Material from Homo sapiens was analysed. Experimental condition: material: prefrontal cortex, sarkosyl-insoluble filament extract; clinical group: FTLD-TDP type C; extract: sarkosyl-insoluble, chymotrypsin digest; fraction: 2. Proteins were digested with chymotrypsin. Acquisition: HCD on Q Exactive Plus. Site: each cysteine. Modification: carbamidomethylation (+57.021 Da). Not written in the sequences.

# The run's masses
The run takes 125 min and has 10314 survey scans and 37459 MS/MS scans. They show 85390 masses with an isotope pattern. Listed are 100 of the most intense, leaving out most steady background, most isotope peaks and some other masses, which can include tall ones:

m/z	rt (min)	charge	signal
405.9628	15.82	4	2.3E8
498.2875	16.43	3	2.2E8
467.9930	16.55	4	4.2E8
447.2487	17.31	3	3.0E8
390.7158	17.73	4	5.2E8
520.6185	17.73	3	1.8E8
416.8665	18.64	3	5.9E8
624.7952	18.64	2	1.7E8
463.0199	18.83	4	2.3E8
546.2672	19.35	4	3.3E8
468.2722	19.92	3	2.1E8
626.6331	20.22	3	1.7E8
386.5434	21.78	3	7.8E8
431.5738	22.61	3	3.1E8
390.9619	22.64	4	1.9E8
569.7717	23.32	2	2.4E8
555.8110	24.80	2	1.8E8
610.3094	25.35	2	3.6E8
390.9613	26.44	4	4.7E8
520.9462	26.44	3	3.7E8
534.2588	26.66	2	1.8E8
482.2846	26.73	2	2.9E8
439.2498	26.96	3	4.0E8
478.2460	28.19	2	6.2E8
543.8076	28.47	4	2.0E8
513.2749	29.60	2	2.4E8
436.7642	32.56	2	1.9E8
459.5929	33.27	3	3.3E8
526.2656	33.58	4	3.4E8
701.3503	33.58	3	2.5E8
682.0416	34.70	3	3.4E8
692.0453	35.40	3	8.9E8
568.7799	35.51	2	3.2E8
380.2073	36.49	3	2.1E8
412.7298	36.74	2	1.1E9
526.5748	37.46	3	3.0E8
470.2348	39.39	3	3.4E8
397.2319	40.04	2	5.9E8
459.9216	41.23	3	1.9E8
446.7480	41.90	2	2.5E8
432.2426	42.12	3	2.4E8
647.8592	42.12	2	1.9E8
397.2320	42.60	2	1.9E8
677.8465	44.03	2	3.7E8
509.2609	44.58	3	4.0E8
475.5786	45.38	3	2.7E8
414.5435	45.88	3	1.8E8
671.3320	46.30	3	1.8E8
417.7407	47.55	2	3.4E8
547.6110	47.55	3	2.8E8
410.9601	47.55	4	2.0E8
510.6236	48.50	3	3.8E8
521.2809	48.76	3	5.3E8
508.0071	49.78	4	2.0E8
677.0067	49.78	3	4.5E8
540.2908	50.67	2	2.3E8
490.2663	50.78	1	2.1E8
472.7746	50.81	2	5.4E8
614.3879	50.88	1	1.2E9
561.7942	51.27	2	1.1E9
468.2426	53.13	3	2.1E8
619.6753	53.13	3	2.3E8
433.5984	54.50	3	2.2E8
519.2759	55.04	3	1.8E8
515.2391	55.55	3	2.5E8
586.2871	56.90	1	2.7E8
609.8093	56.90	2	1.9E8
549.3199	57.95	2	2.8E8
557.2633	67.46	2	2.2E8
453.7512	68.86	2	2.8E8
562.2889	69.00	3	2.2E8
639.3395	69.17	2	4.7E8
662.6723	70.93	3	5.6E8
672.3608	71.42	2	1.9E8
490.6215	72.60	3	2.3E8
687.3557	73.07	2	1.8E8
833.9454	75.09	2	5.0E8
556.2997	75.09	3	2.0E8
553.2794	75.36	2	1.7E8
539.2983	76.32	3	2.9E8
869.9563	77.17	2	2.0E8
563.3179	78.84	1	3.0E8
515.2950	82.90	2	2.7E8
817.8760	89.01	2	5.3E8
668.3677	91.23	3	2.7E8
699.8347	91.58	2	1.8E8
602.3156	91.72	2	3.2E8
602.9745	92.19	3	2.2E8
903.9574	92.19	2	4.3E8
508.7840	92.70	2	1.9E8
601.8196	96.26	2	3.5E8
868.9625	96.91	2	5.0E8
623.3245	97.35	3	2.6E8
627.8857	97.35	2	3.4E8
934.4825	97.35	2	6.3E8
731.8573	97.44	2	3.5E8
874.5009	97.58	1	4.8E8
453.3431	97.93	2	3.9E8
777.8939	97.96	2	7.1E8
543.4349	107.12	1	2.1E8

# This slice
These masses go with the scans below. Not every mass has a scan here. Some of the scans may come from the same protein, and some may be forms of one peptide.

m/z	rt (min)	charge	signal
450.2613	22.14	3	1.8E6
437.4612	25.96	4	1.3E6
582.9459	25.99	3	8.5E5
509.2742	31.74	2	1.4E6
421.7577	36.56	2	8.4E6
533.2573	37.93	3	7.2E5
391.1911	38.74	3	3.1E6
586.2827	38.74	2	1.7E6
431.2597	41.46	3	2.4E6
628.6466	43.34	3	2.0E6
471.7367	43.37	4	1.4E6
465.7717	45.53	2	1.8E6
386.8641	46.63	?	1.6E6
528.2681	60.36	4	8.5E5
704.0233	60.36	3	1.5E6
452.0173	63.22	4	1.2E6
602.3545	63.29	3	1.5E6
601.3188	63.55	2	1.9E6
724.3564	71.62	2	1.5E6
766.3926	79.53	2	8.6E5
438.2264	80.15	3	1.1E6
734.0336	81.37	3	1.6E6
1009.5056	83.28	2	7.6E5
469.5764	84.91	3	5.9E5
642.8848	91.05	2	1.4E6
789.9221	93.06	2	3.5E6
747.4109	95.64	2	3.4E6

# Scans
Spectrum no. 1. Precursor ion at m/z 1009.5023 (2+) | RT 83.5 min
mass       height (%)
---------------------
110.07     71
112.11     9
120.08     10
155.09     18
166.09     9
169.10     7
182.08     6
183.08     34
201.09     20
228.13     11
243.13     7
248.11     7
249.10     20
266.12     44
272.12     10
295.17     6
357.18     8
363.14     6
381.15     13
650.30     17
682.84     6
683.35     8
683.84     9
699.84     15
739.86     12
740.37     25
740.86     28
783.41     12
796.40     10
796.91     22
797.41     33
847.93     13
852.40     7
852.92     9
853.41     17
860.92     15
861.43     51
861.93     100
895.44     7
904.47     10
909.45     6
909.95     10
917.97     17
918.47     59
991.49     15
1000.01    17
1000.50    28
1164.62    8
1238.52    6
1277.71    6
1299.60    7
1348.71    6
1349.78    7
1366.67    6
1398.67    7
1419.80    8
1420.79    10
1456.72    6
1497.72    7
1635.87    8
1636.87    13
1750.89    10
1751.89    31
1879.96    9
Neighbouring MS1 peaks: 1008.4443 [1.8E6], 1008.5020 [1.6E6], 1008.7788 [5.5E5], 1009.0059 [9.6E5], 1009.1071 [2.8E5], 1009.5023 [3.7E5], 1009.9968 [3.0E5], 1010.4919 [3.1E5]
Match: unknown

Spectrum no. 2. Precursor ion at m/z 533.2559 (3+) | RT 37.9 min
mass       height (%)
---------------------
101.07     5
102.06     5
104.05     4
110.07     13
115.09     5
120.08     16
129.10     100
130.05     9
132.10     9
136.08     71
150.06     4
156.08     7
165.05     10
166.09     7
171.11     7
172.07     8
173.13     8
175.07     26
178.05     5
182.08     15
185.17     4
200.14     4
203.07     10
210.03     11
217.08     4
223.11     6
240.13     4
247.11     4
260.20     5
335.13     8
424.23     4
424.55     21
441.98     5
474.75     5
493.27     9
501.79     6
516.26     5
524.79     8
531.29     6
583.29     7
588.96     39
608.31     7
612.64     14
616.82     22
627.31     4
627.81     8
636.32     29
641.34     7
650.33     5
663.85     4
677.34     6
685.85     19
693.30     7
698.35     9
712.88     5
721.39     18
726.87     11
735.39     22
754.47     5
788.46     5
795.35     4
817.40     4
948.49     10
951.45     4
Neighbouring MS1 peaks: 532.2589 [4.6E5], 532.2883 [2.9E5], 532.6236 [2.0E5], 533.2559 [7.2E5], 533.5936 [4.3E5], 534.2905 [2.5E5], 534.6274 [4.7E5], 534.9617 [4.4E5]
Match: DSYGNICGQKNTKL
Reliability: probable
Protein: Choline transporter-like protein 1 (SLC44A1, Q8WWI5)
Peak identities: 132.10: y1, 260.20: y2, 788.46: y7, 948.49: y8, 474.75: y8++, 531.29: y9++, 616.82: y11++, 698.35: y12++, 203.07: b2, 608.31: y11-NH3++, 175.07: a2, 335.13: internal-YGN, 101.07: immonium Q, 136.08: immonium Y

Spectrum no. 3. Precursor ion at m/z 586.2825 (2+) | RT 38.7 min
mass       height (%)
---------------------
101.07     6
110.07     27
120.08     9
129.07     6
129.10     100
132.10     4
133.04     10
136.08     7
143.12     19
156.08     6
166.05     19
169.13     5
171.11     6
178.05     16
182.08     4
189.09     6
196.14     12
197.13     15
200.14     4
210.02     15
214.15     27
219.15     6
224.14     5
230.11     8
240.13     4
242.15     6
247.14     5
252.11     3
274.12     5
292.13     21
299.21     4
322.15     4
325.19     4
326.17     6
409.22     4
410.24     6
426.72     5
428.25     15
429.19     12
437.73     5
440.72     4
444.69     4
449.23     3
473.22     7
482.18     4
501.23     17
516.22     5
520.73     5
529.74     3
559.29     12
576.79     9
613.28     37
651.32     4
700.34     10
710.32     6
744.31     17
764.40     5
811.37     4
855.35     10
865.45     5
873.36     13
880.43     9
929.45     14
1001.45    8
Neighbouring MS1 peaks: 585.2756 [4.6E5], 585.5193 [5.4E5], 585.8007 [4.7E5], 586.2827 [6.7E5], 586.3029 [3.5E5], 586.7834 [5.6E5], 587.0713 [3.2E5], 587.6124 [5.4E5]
Match: GLKEMPSHCL
Reliability: confident
Protein: Protoporphyrinogen oxidase (PPOX, P50336)
Peak identities: 132.10: y1, 292.13: y2, 429.19: y3, 516.22: y4, 613.28: y5, 744.31: y6, 873.36: y7, 1001.45: y8, 501.23: y8++, 171.11: b2, 299.21: b3, 428.25: b4, 559.29: b5, 880.43: b8, 440.72: b8++, 520.73: b9++, 274.12: y2-H2O, 855.35: y7-H2O, 410.24: b4-H2O, 143.12: a2, 322.15: internal-PSH, 482.18: internal-PSHC, 110.07: immonium H, 133.04: immonium C(cam)

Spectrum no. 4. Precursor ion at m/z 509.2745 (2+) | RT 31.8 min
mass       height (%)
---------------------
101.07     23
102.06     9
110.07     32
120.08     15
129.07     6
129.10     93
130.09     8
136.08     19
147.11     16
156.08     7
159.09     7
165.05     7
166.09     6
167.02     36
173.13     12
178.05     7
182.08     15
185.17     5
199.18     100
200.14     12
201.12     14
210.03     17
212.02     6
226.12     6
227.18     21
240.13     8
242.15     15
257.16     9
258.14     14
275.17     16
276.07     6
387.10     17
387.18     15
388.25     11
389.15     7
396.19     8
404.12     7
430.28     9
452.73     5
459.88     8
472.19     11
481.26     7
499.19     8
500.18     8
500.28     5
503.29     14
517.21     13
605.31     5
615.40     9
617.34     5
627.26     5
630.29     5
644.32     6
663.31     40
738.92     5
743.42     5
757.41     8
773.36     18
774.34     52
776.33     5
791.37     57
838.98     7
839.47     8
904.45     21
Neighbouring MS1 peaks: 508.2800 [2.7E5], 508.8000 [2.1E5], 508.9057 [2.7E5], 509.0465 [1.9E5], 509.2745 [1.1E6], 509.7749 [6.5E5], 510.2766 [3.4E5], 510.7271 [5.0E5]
Match: LLQCDIQK
Reliability: confident
Protein: Visinin-like protein 1 (VSNL1, P62760)
Peak identities: 147.11: y1, 275.17: y2, 388.25: y3, 663.31: y5, 791.37: y6, 396.19: y6++, 904.45: y7, 452.73: y7++, 227.18: b2, 630.29: b5, 129.10: y1-H2O, 130.09: y1-NH3, 257.16: y2-H2O, 258.14: y2-NH3, 773.36: y6-H2O, 774.34: y6-NH3, 387.18: y6-H2O++, 199.18: a2, 242.15: internal-LQ, 276.07: internal-CD, 389.15: internal-CDI, 404.12: internal-QCD, 517.21: internal-LQCD, 101.07: immonium Q

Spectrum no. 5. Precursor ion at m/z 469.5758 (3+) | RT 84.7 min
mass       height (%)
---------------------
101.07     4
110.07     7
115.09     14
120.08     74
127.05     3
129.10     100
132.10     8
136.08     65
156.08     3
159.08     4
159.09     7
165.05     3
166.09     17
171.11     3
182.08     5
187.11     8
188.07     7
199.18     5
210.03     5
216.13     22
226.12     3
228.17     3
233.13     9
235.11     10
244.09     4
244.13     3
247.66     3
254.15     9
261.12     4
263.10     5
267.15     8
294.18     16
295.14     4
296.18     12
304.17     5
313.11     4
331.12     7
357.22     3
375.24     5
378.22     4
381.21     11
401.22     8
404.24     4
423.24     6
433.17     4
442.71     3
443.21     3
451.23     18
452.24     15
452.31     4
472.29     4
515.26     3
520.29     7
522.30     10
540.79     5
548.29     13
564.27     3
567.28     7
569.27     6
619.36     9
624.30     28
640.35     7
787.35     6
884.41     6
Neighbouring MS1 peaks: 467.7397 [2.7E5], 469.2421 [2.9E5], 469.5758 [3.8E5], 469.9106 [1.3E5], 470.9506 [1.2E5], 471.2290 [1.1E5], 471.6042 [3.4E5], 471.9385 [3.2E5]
Match: VKFFPYGDASKF via the M+1 peak
Reliability: confident
Protein: Visinin-like protein 1 (VSNL1, P62760)
Peak identities: 166.09: y1, 294.18: y2, 381.21: y3, 452.24: y4, 567.28: y5, 624.30: y6, 787.35: y7, 884.41: y8, 442.71: y8++, 228.17: b2, 375.24: b3, 522.30: b4, 619.36: b5, 159.08: internal-AS, 216.13: internal-SK, 233.13: internal-PY-CO, 244.09: internal-GDA, 261.12: internal-PY, 267.15: internal-FF-CO, 295.14: internal-FF, 331.12: internal-GDAS, 423.24: internal-KFF, 433.17: internal-PYGD, 520.29: internal-KFFP, 120.08: immonium F, 136.08: immonium Y

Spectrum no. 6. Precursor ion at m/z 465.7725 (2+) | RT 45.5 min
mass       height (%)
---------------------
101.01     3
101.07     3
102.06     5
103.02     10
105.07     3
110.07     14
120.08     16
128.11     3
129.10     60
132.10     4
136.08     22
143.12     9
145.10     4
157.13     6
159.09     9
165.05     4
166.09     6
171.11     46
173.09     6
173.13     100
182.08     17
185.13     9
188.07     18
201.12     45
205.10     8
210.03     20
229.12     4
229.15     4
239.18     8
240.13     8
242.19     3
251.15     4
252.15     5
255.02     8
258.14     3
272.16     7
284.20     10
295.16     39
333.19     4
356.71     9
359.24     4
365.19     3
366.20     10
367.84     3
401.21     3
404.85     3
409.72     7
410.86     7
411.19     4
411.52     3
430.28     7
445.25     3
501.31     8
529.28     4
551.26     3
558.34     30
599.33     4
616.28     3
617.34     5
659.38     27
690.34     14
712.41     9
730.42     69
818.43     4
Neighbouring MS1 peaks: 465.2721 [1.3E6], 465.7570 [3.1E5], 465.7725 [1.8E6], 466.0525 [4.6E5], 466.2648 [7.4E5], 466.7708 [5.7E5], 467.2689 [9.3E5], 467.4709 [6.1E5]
Match: SIATGAAARL
Reliability: confident
Protein: Choline transporter-like protein 1 (SLC44A1, Q8WWI5)
Peak identities: 132.10: y1, 359.24: y3, 430.28: y4, 501.31: y5, 558.34: y6, 659.38: y7, 730.42: y8, 201.12: b2, 272.16: b3, 712.41: y8-H2O, 356.71: y8-H2O++, 173.13: a2

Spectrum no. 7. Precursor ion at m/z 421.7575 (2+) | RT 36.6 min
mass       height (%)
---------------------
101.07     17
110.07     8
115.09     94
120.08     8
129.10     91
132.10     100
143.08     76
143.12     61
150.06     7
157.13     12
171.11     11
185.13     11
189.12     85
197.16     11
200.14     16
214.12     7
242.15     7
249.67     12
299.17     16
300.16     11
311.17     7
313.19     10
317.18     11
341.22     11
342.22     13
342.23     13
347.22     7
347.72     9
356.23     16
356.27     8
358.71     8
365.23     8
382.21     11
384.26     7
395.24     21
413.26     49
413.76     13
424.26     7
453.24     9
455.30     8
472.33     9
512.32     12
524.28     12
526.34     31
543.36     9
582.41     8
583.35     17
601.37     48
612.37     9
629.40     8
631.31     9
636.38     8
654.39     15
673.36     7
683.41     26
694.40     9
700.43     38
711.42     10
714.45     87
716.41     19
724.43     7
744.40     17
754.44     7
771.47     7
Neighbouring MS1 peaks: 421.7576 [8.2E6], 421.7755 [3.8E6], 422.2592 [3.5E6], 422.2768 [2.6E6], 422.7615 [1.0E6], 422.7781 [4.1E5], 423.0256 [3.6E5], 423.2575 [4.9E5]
Match: AAAKAIQGL
Reliability: confident
Protein: Alanine--tRNA ligase, cytoplasmic (AARS1, P49588)
Peak identities: 132.10: y1, 189.12: y2, 317.18: y3, 629.40: y6, 700.43: y7, 771.47: y8, 143.08: b2, 214.12: b3, 413.26: b5, 526.34: b6, 654.39: b7, 711.42: b8, 171.11: y2-H2O, 299.17: y3-H2O, 300.16: y3-NH3, 612.37: y6-NH3, 683.41: y7-NH3, 754.44: y8-NH3, 395.24: b5-H2O, 636.38: b7-H2O, 115.09: a2, 157.13: internal-AI-CO, 185.13: internal-AI, 200.14: internal-AK, 242.15: internal-IQ, 313.19: internal-AIQ, 384.26: internal-AKAI, 101.07: immonium Q

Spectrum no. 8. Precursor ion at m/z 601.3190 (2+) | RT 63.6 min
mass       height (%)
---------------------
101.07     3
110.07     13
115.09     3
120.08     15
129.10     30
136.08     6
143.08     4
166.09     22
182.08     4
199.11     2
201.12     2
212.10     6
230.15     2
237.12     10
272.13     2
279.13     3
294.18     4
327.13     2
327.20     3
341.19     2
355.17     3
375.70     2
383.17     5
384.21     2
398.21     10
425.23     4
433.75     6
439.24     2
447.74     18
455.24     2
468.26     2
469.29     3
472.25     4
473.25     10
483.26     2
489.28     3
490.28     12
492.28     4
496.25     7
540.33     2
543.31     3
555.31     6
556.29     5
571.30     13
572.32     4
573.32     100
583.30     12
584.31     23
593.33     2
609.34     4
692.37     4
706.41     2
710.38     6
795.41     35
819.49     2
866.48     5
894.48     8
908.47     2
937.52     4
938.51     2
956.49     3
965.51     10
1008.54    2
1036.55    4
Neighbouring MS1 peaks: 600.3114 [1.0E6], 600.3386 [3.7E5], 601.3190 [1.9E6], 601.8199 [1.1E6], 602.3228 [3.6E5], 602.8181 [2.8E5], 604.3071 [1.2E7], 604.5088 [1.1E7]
Match: RALQDPNVAAF
Reliability: confident
Protein: Ornithine aminotransferase, mitochondrial (OAT, P04181)
Peak identities: 166.09: y1, 237.12: y2, 469.29: b4, 584.31: b5, 341.19: b6++, 795.41: b7, 398.21: b7++, 894.48: b8, 447.74: b8++, 965.51: b9, 483.26: b9++, 1036.55: b10, 956.49: y9-H2O, 866.48: a8, 937.52: a9, 327.13: internal-DPN, 101.07: immonium Q, 120.08: immonium F

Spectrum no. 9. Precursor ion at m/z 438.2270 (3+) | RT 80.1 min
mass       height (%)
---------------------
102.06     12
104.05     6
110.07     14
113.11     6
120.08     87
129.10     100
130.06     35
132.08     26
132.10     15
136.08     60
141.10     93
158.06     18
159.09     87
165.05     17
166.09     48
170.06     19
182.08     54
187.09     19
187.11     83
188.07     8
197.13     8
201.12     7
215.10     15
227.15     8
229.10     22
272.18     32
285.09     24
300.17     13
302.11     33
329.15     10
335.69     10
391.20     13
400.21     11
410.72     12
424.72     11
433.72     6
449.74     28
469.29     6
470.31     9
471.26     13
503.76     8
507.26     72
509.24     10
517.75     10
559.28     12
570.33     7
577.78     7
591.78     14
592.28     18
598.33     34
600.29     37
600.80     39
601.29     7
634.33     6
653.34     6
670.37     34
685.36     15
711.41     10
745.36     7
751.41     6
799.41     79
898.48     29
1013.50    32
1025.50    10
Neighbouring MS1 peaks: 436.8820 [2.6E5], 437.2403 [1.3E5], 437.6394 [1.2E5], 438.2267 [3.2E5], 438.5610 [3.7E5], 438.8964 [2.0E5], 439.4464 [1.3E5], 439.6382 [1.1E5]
Match: LWDVEGRKYF
Reliability: confident
Protein: Ornithine aminotransferase, mitochondrial (OAT, P04181)
Peak identities: 166.09: y1, 329.15: y2, 670.37: y5, 335.69: y5++, 799.41: y6, 400.21: y6++, 898.48: y7, 449.74: y7++, 1013.50: y8, 507.26: y8++, 600.29: y9++, 300.17: b2, 653.34: y5-NH3, 391.20: y6-H2O++, 591.78: y9-NH3++, 272.18: a2, 187.11: internal-DV-CO, 215.10: internal-DV, 302.11: internal-WD, 471.26: internal-EGRK, 102.06: immonium E, 120.08: immonium F, 136.08: immonium Y, 159.09: immonium W, 592.28: y9-NH3++ 13C, 600.80: y9++ 13C

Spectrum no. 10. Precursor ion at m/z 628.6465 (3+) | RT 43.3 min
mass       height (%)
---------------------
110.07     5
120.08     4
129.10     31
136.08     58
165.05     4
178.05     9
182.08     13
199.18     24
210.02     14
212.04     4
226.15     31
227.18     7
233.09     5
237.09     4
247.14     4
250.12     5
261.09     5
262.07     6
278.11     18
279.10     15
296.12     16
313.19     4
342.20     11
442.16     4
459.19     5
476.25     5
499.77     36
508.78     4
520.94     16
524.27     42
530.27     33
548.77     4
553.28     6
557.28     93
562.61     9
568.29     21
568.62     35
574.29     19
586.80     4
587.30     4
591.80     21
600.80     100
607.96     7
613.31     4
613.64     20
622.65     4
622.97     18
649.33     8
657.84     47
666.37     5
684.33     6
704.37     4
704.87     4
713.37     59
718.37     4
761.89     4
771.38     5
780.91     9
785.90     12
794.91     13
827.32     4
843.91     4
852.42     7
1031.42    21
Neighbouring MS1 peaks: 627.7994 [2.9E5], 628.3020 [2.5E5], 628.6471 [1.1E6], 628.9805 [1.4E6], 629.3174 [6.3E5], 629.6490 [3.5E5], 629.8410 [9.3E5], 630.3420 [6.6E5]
Match: RARGLEVTDDSPKYNY
Reliability: confident
Protein: Alanine--tRNA ligase, cytoplasmic (AARS1, P49588)
Peak identities: 182.08: y1, 296.12: y2, 459.19: y3, 684.33: y5, 342.20: b6++, 499.77: b9++, 557.28: b10++, 600.80: b11++, 649.33: b12++, 713.37: b13++, 794.91: b14++, 278.11: y2-H2O, 279.10: y2-NH3, 442.16: y3-NH3, 666.37: b6-NH3, 548.77: b10-NH3++, 591.80: b11-H2O++, 704.37: b13-H2O++, 785.90: b14-H2O++, 622.97: p-NH3+++, 226.15: internal-PK, 313.19: internal-SPK, 476.25: internal-SPKY, 136.08: immonium Y, 704.87: b13-H2O++ 13C

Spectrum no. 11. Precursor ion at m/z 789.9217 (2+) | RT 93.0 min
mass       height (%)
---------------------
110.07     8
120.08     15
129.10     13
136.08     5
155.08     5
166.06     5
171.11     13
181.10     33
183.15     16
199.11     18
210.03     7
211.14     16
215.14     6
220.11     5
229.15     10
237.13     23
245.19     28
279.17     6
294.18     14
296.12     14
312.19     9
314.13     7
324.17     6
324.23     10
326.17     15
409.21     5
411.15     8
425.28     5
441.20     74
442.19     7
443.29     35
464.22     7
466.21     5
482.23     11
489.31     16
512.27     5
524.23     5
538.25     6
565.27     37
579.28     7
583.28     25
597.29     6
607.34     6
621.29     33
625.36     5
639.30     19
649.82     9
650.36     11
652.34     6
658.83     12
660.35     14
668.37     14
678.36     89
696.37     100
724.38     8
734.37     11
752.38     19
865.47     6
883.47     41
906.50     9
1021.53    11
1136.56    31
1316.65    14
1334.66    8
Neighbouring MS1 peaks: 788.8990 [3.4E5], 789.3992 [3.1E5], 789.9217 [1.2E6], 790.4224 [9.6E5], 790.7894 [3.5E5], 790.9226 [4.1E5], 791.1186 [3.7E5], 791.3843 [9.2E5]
Match: VHSSATIPLDDPTLL
Reliability: confident
Protein: Alanine--tRNA ligase, cytoplasmic (AARS1, P49588)
Peak identities: 245.19: y2, 443.29: y4, 883.47: y8, 237.13: b2, 324.17: b3, 482.23: b5, 583.28: b6, 696.37: b7, 906.50: b9, 1021.53: b10, 1136.56: b11, 1334.66: b13, 425.28: y4-H2O, 865.47: y8-H2O, 464.22: b5-H2O, 565.27: b6-H2O, 678.36: b7-H2O, 1316.65: b13-H2O, 658.83: b13-H2O++, 668.37: a7, 171.11: internal-PT-CO, 181.10: internal-PT-H2O, 183.15: internal-IP-CO, 199.11: internal-PT, 211.14: internal-IP, 215.14: internal-TI, 294.18: internal-TIP-H2O, 296.12: internal-DPT-H2O, 312.19: internal-TIP, 314.13: internal-DPT, 324.23: internal-IPL, 326.17: internal-PLD, 441.20: internal-PLDD, 538.25: internal-PLDDP, 639.30: internal-PLDDPT, 110.07: immonium H

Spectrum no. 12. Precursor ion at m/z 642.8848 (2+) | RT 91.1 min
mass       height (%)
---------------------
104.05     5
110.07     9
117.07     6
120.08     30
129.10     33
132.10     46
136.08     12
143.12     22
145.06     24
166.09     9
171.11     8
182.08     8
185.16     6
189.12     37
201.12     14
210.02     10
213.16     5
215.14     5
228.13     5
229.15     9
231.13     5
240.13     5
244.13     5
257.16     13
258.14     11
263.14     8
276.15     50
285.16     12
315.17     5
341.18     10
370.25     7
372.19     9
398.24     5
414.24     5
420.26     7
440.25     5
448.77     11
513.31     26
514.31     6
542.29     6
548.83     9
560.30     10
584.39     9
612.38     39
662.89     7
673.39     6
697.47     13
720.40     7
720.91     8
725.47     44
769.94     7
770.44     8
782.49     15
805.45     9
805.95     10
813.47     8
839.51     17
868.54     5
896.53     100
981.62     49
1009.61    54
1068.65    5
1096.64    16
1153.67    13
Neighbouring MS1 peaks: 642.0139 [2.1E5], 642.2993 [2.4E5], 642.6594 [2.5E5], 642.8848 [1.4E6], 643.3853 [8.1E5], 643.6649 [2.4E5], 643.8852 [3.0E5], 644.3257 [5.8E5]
Match: GRTVVVLGGGISGL
Reliability: confident
Protein: Protoporphyrinogen oxidase (PPOX, P50336)
Peak identities: 132.10: y1, 189.12: y2, 276.15: y3, 560.30: y7, 673.39: y8, 414.24: b4, 513.31: b5, 612.38: b6, 725.47: b7, 782.49: b8, 839.51: b9, 420.26: b9++, 896.53: b10, 448.77: b10++, 1009.61: b11, 1096.64: b12, 548.83: b12++, 1153.67: b13, 171.11: y2-H2O, 258.14: y3-H2O, 542.29: y7-H2O, 697.47: a7, 868.54: a10, 981.62: a11, 1068.65: a12, 117.07: internal-SG-CO, 145.06: internal-SG, 185.16: internal-VL-CO, 201.12: internal-TV, 213.16: internal-VL, 228.13: internal-LGG, 285.16: internal-LGGG

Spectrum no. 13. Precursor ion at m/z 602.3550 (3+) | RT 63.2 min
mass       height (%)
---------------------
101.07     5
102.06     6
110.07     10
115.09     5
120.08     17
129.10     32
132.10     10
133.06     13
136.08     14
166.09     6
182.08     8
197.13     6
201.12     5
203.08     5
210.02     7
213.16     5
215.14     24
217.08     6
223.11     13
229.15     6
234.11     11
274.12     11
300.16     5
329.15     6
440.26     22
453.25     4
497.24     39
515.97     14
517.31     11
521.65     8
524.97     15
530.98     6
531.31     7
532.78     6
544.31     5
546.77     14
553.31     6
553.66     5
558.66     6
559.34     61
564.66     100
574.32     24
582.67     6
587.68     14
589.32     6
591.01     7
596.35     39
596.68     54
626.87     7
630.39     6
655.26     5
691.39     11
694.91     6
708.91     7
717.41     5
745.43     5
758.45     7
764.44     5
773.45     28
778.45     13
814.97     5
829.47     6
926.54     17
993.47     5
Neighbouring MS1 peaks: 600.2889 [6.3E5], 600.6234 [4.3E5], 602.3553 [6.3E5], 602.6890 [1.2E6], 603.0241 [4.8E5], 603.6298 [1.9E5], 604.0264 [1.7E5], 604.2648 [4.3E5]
Match: ELGPRGIRPAGALGARTL
Reliability: probable
Protein: Protoporphyrinogen oxidase (PPOX, P50336)
Peak identities: 132.10: y1, 517.31: y5, 630.39: y6, 758.45: y8, 926.54: y10, 626.87: y13++, 521.65: y16+++, 559.34: y17+++, 300.16: b3, 553.31: b5, 440.26: b8++, 708.91: b15++, 773.45: y16-NH3++, 544.31: b11-NH3++, 778.45: b16-NH3++, 102.06: a1, 215.14: a2, 596.35: p-H2O+++, 596.68: p-NH3+++

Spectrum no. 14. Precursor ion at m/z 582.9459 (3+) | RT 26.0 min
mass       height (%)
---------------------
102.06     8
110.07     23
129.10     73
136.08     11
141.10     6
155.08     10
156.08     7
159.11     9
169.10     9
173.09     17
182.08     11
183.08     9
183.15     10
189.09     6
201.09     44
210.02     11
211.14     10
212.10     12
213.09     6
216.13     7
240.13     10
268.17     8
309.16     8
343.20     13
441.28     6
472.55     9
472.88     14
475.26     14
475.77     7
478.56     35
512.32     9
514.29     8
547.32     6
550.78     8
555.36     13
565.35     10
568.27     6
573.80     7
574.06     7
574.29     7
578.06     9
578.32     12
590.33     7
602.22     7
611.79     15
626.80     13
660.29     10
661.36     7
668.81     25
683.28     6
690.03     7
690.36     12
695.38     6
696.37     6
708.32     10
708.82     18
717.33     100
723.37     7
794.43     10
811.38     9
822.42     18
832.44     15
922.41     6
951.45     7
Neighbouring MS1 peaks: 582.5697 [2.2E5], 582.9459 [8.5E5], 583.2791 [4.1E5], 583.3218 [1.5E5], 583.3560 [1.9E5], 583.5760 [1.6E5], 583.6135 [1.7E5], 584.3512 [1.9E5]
Match: EAIPNSGMDHTQRKY
Reliability: confident
Protein: Choline transporter-like protein 1 (SLC44A1, Q8WWI5)
Peak identities: 182.08: y1, 695.38: y5, 832.44: y6, 568.27: y9++, 611.79: y10++, 668.81: y11++, 717.33: y12++, 478.56: y12+++, 201.09: b2, 660.29: y11-NH3++, 708.32: y12-H2O++, 708.82: y12-NH3++, 183.08: b2-H2O, 102.06: a1, 173.09: a2, 602.22: internal-PNSGMD, 110.07: immonium H, 136.08: immonium Y

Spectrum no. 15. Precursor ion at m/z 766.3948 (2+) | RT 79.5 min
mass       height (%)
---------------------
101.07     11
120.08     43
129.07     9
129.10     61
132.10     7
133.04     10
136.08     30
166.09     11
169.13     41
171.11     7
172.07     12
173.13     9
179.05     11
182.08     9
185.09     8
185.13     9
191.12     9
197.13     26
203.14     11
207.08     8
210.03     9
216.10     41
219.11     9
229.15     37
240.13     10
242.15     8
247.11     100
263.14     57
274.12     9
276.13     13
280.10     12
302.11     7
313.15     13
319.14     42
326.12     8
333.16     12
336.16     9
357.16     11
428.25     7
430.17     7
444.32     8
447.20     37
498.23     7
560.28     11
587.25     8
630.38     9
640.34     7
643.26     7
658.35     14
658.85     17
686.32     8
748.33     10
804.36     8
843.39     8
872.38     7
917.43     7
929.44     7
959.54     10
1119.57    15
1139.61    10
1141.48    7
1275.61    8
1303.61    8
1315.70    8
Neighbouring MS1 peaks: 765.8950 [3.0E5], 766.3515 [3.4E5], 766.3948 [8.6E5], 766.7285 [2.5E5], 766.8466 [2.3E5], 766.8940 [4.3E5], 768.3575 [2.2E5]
Match: TNPVCTEVGEKIAL via the M+1 peak
Reliability: probable
Protein: Eukaryotic translation initiation factor 2 subunit 3B (EIF2S3B, Q2VIR3) (or a close relative)
Peak identities: 132.10: y1, 203.14: y2, 444.32: y4, 630.38: y6, 959.54: y9, 1119.57: y10, 560.28: y10++, 1315.70: y12, 658.35: y12++, 216.10: b2, 313.15: b3, 185.13: y2-H2O, 133.04: immonium C(cam), 658.85: y12++ 13C

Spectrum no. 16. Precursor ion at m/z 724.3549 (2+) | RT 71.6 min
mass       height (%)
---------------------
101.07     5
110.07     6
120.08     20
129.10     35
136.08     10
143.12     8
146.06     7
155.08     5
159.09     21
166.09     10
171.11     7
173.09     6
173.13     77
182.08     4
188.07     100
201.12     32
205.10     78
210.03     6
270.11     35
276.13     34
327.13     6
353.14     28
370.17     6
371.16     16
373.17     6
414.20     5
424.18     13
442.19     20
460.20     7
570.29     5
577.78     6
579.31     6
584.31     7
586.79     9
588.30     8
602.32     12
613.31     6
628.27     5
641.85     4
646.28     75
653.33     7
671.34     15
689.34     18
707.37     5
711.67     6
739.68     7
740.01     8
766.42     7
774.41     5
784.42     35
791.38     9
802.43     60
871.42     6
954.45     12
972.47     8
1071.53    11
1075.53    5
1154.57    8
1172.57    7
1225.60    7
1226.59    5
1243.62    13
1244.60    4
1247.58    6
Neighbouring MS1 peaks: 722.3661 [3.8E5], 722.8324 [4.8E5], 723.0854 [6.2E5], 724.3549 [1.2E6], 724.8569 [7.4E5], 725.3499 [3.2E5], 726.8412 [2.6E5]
Match: SLGDSKTIPGDTAW
Reliability: confident
Protein: Alanine--tRNA ligase, cytoplasmic (AARS1, P49588)
Peak identities: 205.10: y1, 276.13: y2, 646.28: y6, 1247.58: y12, 201.12: b2, 373.17: b4, 460.20: b5, 588.30: b6, 689.34: b7, 802.43: b8, 1071.53: b11, 1172.57: b12, 586.79: b12++, 1243.62: b13, 628.27: y6-H2O, 442.19: b5-H2O, 570.29: b6-H2O, 671.34: b7-H2O, 784.42: b8-H2O, 1154.57: b12-H2O, 577.78: b12-H2O++, 1225.60: b13-H2O, 1226.59: b13-NH3, 613.31: b13-H2O++, 173.13: a2, 143.12: internal-LG-CO, 155.08: internal-PG, 171.11: internal-LG, 173.09: internal-TA, 270.11: internal-PGD, 371.16: internal-PGDT, 159.09: immonium W

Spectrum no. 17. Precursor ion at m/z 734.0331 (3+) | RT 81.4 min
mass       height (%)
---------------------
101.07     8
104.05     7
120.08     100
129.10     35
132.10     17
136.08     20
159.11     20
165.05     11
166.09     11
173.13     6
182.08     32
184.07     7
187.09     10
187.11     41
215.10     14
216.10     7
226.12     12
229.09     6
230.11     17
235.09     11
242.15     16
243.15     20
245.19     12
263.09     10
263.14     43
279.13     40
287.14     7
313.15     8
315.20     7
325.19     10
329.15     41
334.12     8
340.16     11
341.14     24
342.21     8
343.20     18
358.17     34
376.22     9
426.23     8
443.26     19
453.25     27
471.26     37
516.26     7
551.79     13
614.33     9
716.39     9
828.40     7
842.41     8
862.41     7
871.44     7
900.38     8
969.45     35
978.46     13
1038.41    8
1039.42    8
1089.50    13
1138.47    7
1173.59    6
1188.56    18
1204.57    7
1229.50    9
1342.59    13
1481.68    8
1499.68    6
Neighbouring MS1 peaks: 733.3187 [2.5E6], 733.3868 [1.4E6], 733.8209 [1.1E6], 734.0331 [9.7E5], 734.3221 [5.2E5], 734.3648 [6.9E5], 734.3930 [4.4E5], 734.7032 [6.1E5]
Match: DVNKPGCEVDDLKGGVAGGSIL
Reliability: probable
Protein: Eukaryotic translation initiation factor 2 subunit 3B (EIF2S3B, Q2VIR3) (or a close relative)
Peak identities: 132.10: y1, 245.19: y2, 215.10: b2, 329.15: b3, 900.38: b8, 1229.50: b11, 1342.59: b12, 842.41: b16++, 978.46: b20++, 969.45: b20-H2O++, 187.11: a2, 243.15: internal-KGG, 342.21: internal-VNK

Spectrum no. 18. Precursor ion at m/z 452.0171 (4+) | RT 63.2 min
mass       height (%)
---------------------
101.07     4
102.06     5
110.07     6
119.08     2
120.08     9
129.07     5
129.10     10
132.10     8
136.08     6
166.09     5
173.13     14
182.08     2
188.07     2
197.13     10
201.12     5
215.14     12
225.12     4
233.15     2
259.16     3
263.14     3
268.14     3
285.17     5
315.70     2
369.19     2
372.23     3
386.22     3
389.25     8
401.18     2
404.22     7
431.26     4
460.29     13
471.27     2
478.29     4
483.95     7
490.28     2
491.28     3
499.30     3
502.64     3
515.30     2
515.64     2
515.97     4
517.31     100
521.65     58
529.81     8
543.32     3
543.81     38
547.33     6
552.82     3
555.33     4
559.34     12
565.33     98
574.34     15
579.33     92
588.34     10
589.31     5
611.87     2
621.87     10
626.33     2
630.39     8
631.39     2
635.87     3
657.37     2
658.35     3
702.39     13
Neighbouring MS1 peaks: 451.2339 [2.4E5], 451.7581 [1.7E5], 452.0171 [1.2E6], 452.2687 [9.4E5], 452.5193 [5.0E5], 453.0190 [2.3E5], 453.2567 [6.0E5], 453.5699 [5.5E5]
The same neutral mass as scan 13, at another charge and at about the same time. Shared peaks include that scan's y1, y5, y6, y16+++ and y17+++.
Match: ELGPRGIRPAGALGARTL
Reliability: confident
Protein: Protoporphyrinogen oxidase (PPOX, P50336)
Peak identities: 132.10: y1, 233.15: y2, 389.25: y3, 460.29: y4, 517.31: y5, 259.16: y5++, 630.39: y6, 315.70: y6++, 502.64: y15+++, 521.65: y16+++, 559.34: y17+++, 552.82: b11++, 588.34: b12++, 372.23: y3-NH3, 499.30: y5-H2O, 225.12: b2-H2O, 431.26: b8-H2O++, 515.30: b10-H2O++, 543.81: b11-H2O++, 579.33: b12-H2O++, 635.87: b13-H2O++, 102.06: a1, 215.14: a2, 101.07: internal-AG-CO, 129.07: internal-AG, 285.17: internal-GAR, 386.22: internal-GART

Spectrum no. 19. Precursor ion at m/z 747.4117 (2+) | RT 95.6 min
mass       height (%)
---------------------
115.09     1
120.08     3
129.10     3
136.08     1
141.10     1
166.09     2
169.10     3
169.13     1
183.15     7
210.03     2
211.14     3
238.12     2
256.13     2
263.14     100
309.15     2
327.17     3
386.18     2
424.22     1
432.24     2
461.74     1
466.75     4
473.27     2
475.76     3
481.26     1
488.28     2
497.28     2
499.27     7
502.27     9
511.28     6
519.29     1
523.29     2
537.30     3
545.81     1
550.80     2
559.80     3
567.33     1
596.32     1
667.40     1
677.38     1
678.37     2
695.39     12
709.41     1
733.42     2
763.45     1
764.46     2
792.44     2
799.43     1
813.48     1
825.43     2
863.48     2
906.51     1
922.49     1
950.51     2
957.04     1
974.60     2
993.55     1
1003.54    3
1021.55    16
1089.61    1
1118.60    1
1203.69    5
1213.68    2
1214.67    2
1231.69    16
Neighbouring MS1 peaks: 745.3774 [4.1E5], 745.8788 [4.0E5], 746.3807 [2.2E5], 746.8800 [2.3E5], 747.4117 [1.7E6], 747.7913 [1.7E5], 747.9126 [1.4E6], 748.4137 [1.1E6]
Match: CPKLPVPASAPIPF
Reliability: confident
Protein: Choline transporter-like protein 1 (SLC44A1, Q8WWI5)
Peak identities: 166.09: y1, 263.14: y2, 473.27: y4, 799.43: y8, 667.40: y13++, 386.18: b3, 499.27: b4, 596.32: b5, 695.39: b6, 792.44: b7, 863.48: b8, 432.24: b8++, 950.51: b9, 475.76: b9++, 1021.55: b10, 511.28: b10++, 1118.60: b11, 559.80: b11++, 1231.69: b12, 481.26: b4-H2O, 677.38: b6-H2O, 678.37: b6-NH3, 466.75: b9-H2O++, 1003.54: b10-H2O, 502.27: b10-H2O++, 550.80: b11-H2O++, 1213.68: b12-H2O, 993.55: a10, 1203.69: a12, 141.10: internal-PA-CO, 169.10: internal-PA, 183.15: internal-LP-CO, 211.14: internal-LP, 238.12: internal-PAS-H2O, 256.13: internal-PAS, 327.17: internal-PASA, 424.22: internal-PASAP, 523.29: internal-PVPASA, 537.30: internal-PASAPI, 120.08: immonium F, 1214.67: b12-H2O 13C

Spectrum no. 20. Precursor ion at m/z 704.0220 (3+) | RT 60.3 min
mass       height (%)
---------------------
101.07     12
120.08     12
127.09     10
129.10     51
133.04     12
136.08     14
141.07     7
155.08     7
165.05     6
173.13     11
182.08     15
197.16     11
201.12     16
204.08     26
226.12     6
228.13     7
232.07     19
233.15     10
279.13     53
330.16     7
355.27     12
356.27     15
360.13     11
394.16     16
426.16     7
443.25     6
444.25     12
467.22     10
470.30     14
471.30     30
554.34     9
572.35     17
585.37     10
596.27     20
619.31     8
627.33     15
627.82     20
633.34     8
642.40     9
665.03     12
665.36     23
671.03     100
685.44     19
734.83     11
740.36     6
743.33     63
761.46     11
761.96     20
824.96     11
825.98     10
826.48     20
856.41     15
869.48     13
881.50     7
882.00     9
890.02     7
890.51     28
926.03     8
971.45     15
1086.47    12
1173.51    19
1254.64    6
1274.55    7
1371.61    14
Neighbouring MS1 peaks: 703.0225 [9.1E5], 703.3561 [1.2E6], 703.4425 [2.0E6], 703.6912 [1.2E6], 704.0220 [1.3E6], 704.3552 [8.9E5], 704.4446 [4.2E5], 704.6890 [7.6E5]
Match: KKTVQGPPTSDDIFEREY
Reliability: confident
Protein: Ornithine aminotransferase, mitochondrial (OAT, P04181)
Peak identities: 182.08: y1, 467.22: y3, 596.27: y4, 743.33: y5, 856.41: y6, 971.45: y7, 1086.47: y8, 1173.51: y9, 1274.55: y10, 1371.61: y11, 734.83: y12++, 129.10: b2++, 585.37: b5, 642.40: b6, 1254.64: b12, 627.82: b12++, 619.31: b12-NH3++, 101.07: immonium Q, 120.08: immonium F, 136.08: immonium Y

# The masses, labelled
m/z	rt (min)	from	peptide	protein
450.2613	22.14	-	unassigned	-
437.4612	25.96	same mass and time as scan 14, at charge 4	EAIPNSGMDHTQRKY	SLC44A1
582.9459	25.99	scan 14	EAIPNSGMDHTQRKY	SLC44A1
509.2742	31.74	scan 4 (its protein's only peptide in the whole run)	LLQCDIQK	VSNL1 (rests on one peptide)
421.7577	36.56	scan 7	AAAKAIQGL	AARS1
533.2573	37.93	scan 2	DSYGNICGQKNTKL	SLC44A1
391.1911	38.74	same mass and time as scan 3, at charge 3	GLKEMPSHCL	PPOX
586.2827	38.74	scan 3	GLKEMPSHCL	PPOX
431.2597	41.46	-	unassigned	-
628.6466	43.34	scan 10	RARGLEVTDDSPKYNY	AARS1
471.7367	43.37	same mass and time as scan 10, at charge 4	RARGLEVTDDSPKYNY	AARS1
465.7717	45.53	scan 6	SIATGAAARL	SLC44A1
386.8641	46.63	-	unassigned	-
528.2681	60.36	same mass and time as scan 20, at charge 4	KKTVQGPPTSDDIFEREY	OAT
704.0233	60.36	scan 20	KKTVQGPPTSDDIFEREY	OAT
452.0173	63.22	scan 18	ELGPRGIRPAGALGARTL	PPOX
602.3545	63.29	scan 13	ELGPRGIRPAGALGARTL	PPOX
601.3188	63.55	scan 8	RALQDPNVAAF	OAT
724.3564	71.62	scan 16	SLGDSKTIPGDTAW	AARS1
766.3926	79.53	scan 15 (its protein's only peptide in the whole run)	TNPVCTEVGEKIAL via the M+1 peak	EIF2S3B (or a close relative) (rests on one peptide)
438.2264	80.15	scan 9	LWDVEGRKYF	OAT
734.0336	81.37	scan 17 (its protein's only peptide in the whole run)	DVNKPGCEVDDLKGGVAGGSIL	EIF2S3B (or a close relative) (rests on one peptide)
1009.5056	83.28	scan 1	unassigned	-
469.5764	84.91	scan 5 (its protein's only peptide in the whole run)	VKFFPYGDASKF via the M+1 peak	VSNL1 (rests on one peptide)
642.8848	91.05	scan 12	GRTVVVLGGGISGL	PPOX
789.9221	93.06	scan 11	VHSSATIPLDDPTLL	AARS1
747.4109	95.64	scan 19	CPKLPVPASAPIPF	SLC44A1

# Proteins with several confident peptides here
- Scans 2, 6, 14 and 19: 4 peptides of Choline transporter-like protein 1 (SLC44A1, Q8WWI5). These scans cover residues 49-58, 63-91 and 159-172 of its 657 residues.
- Scans 3, 12, 13 and 18: 3 peptides of Protoporphyrinogen oxidase (PPOX, P50336). These scans cover residues 2-15, 55-72 and 402-411 of its 477 residues.
- Scans 4 and 5: 2 peptides of Visinin-like protein 1 (VSNL1, P62760). These scans cover residues 53-64 and 184-191 of its 191 residues.
- Scans 7, 10, 11 and 16: 4 peptides of Alanine--tRNA ligase, cytoplasmic (AARS1, P49588). These scans cover residues 26-40, 399-412, 474-489 and 674-682 of its 968 residues.
- Scans 8, 9 and 20: 3 peptides of Ornithine aminotransferase, mitochondrial (OAT, P04181). These scans cover residues 31-48, 70-79 and 217-227 of its 439 residues.
- Scans 15 and 17: 2 peptides of Eukaryotic translation initiation factor 2 subunit 3B (EIF2S3B, Q2VIR3). These scans cover residues 263-284 and 430-443 of its 472 residues. Each could also come from a close relative.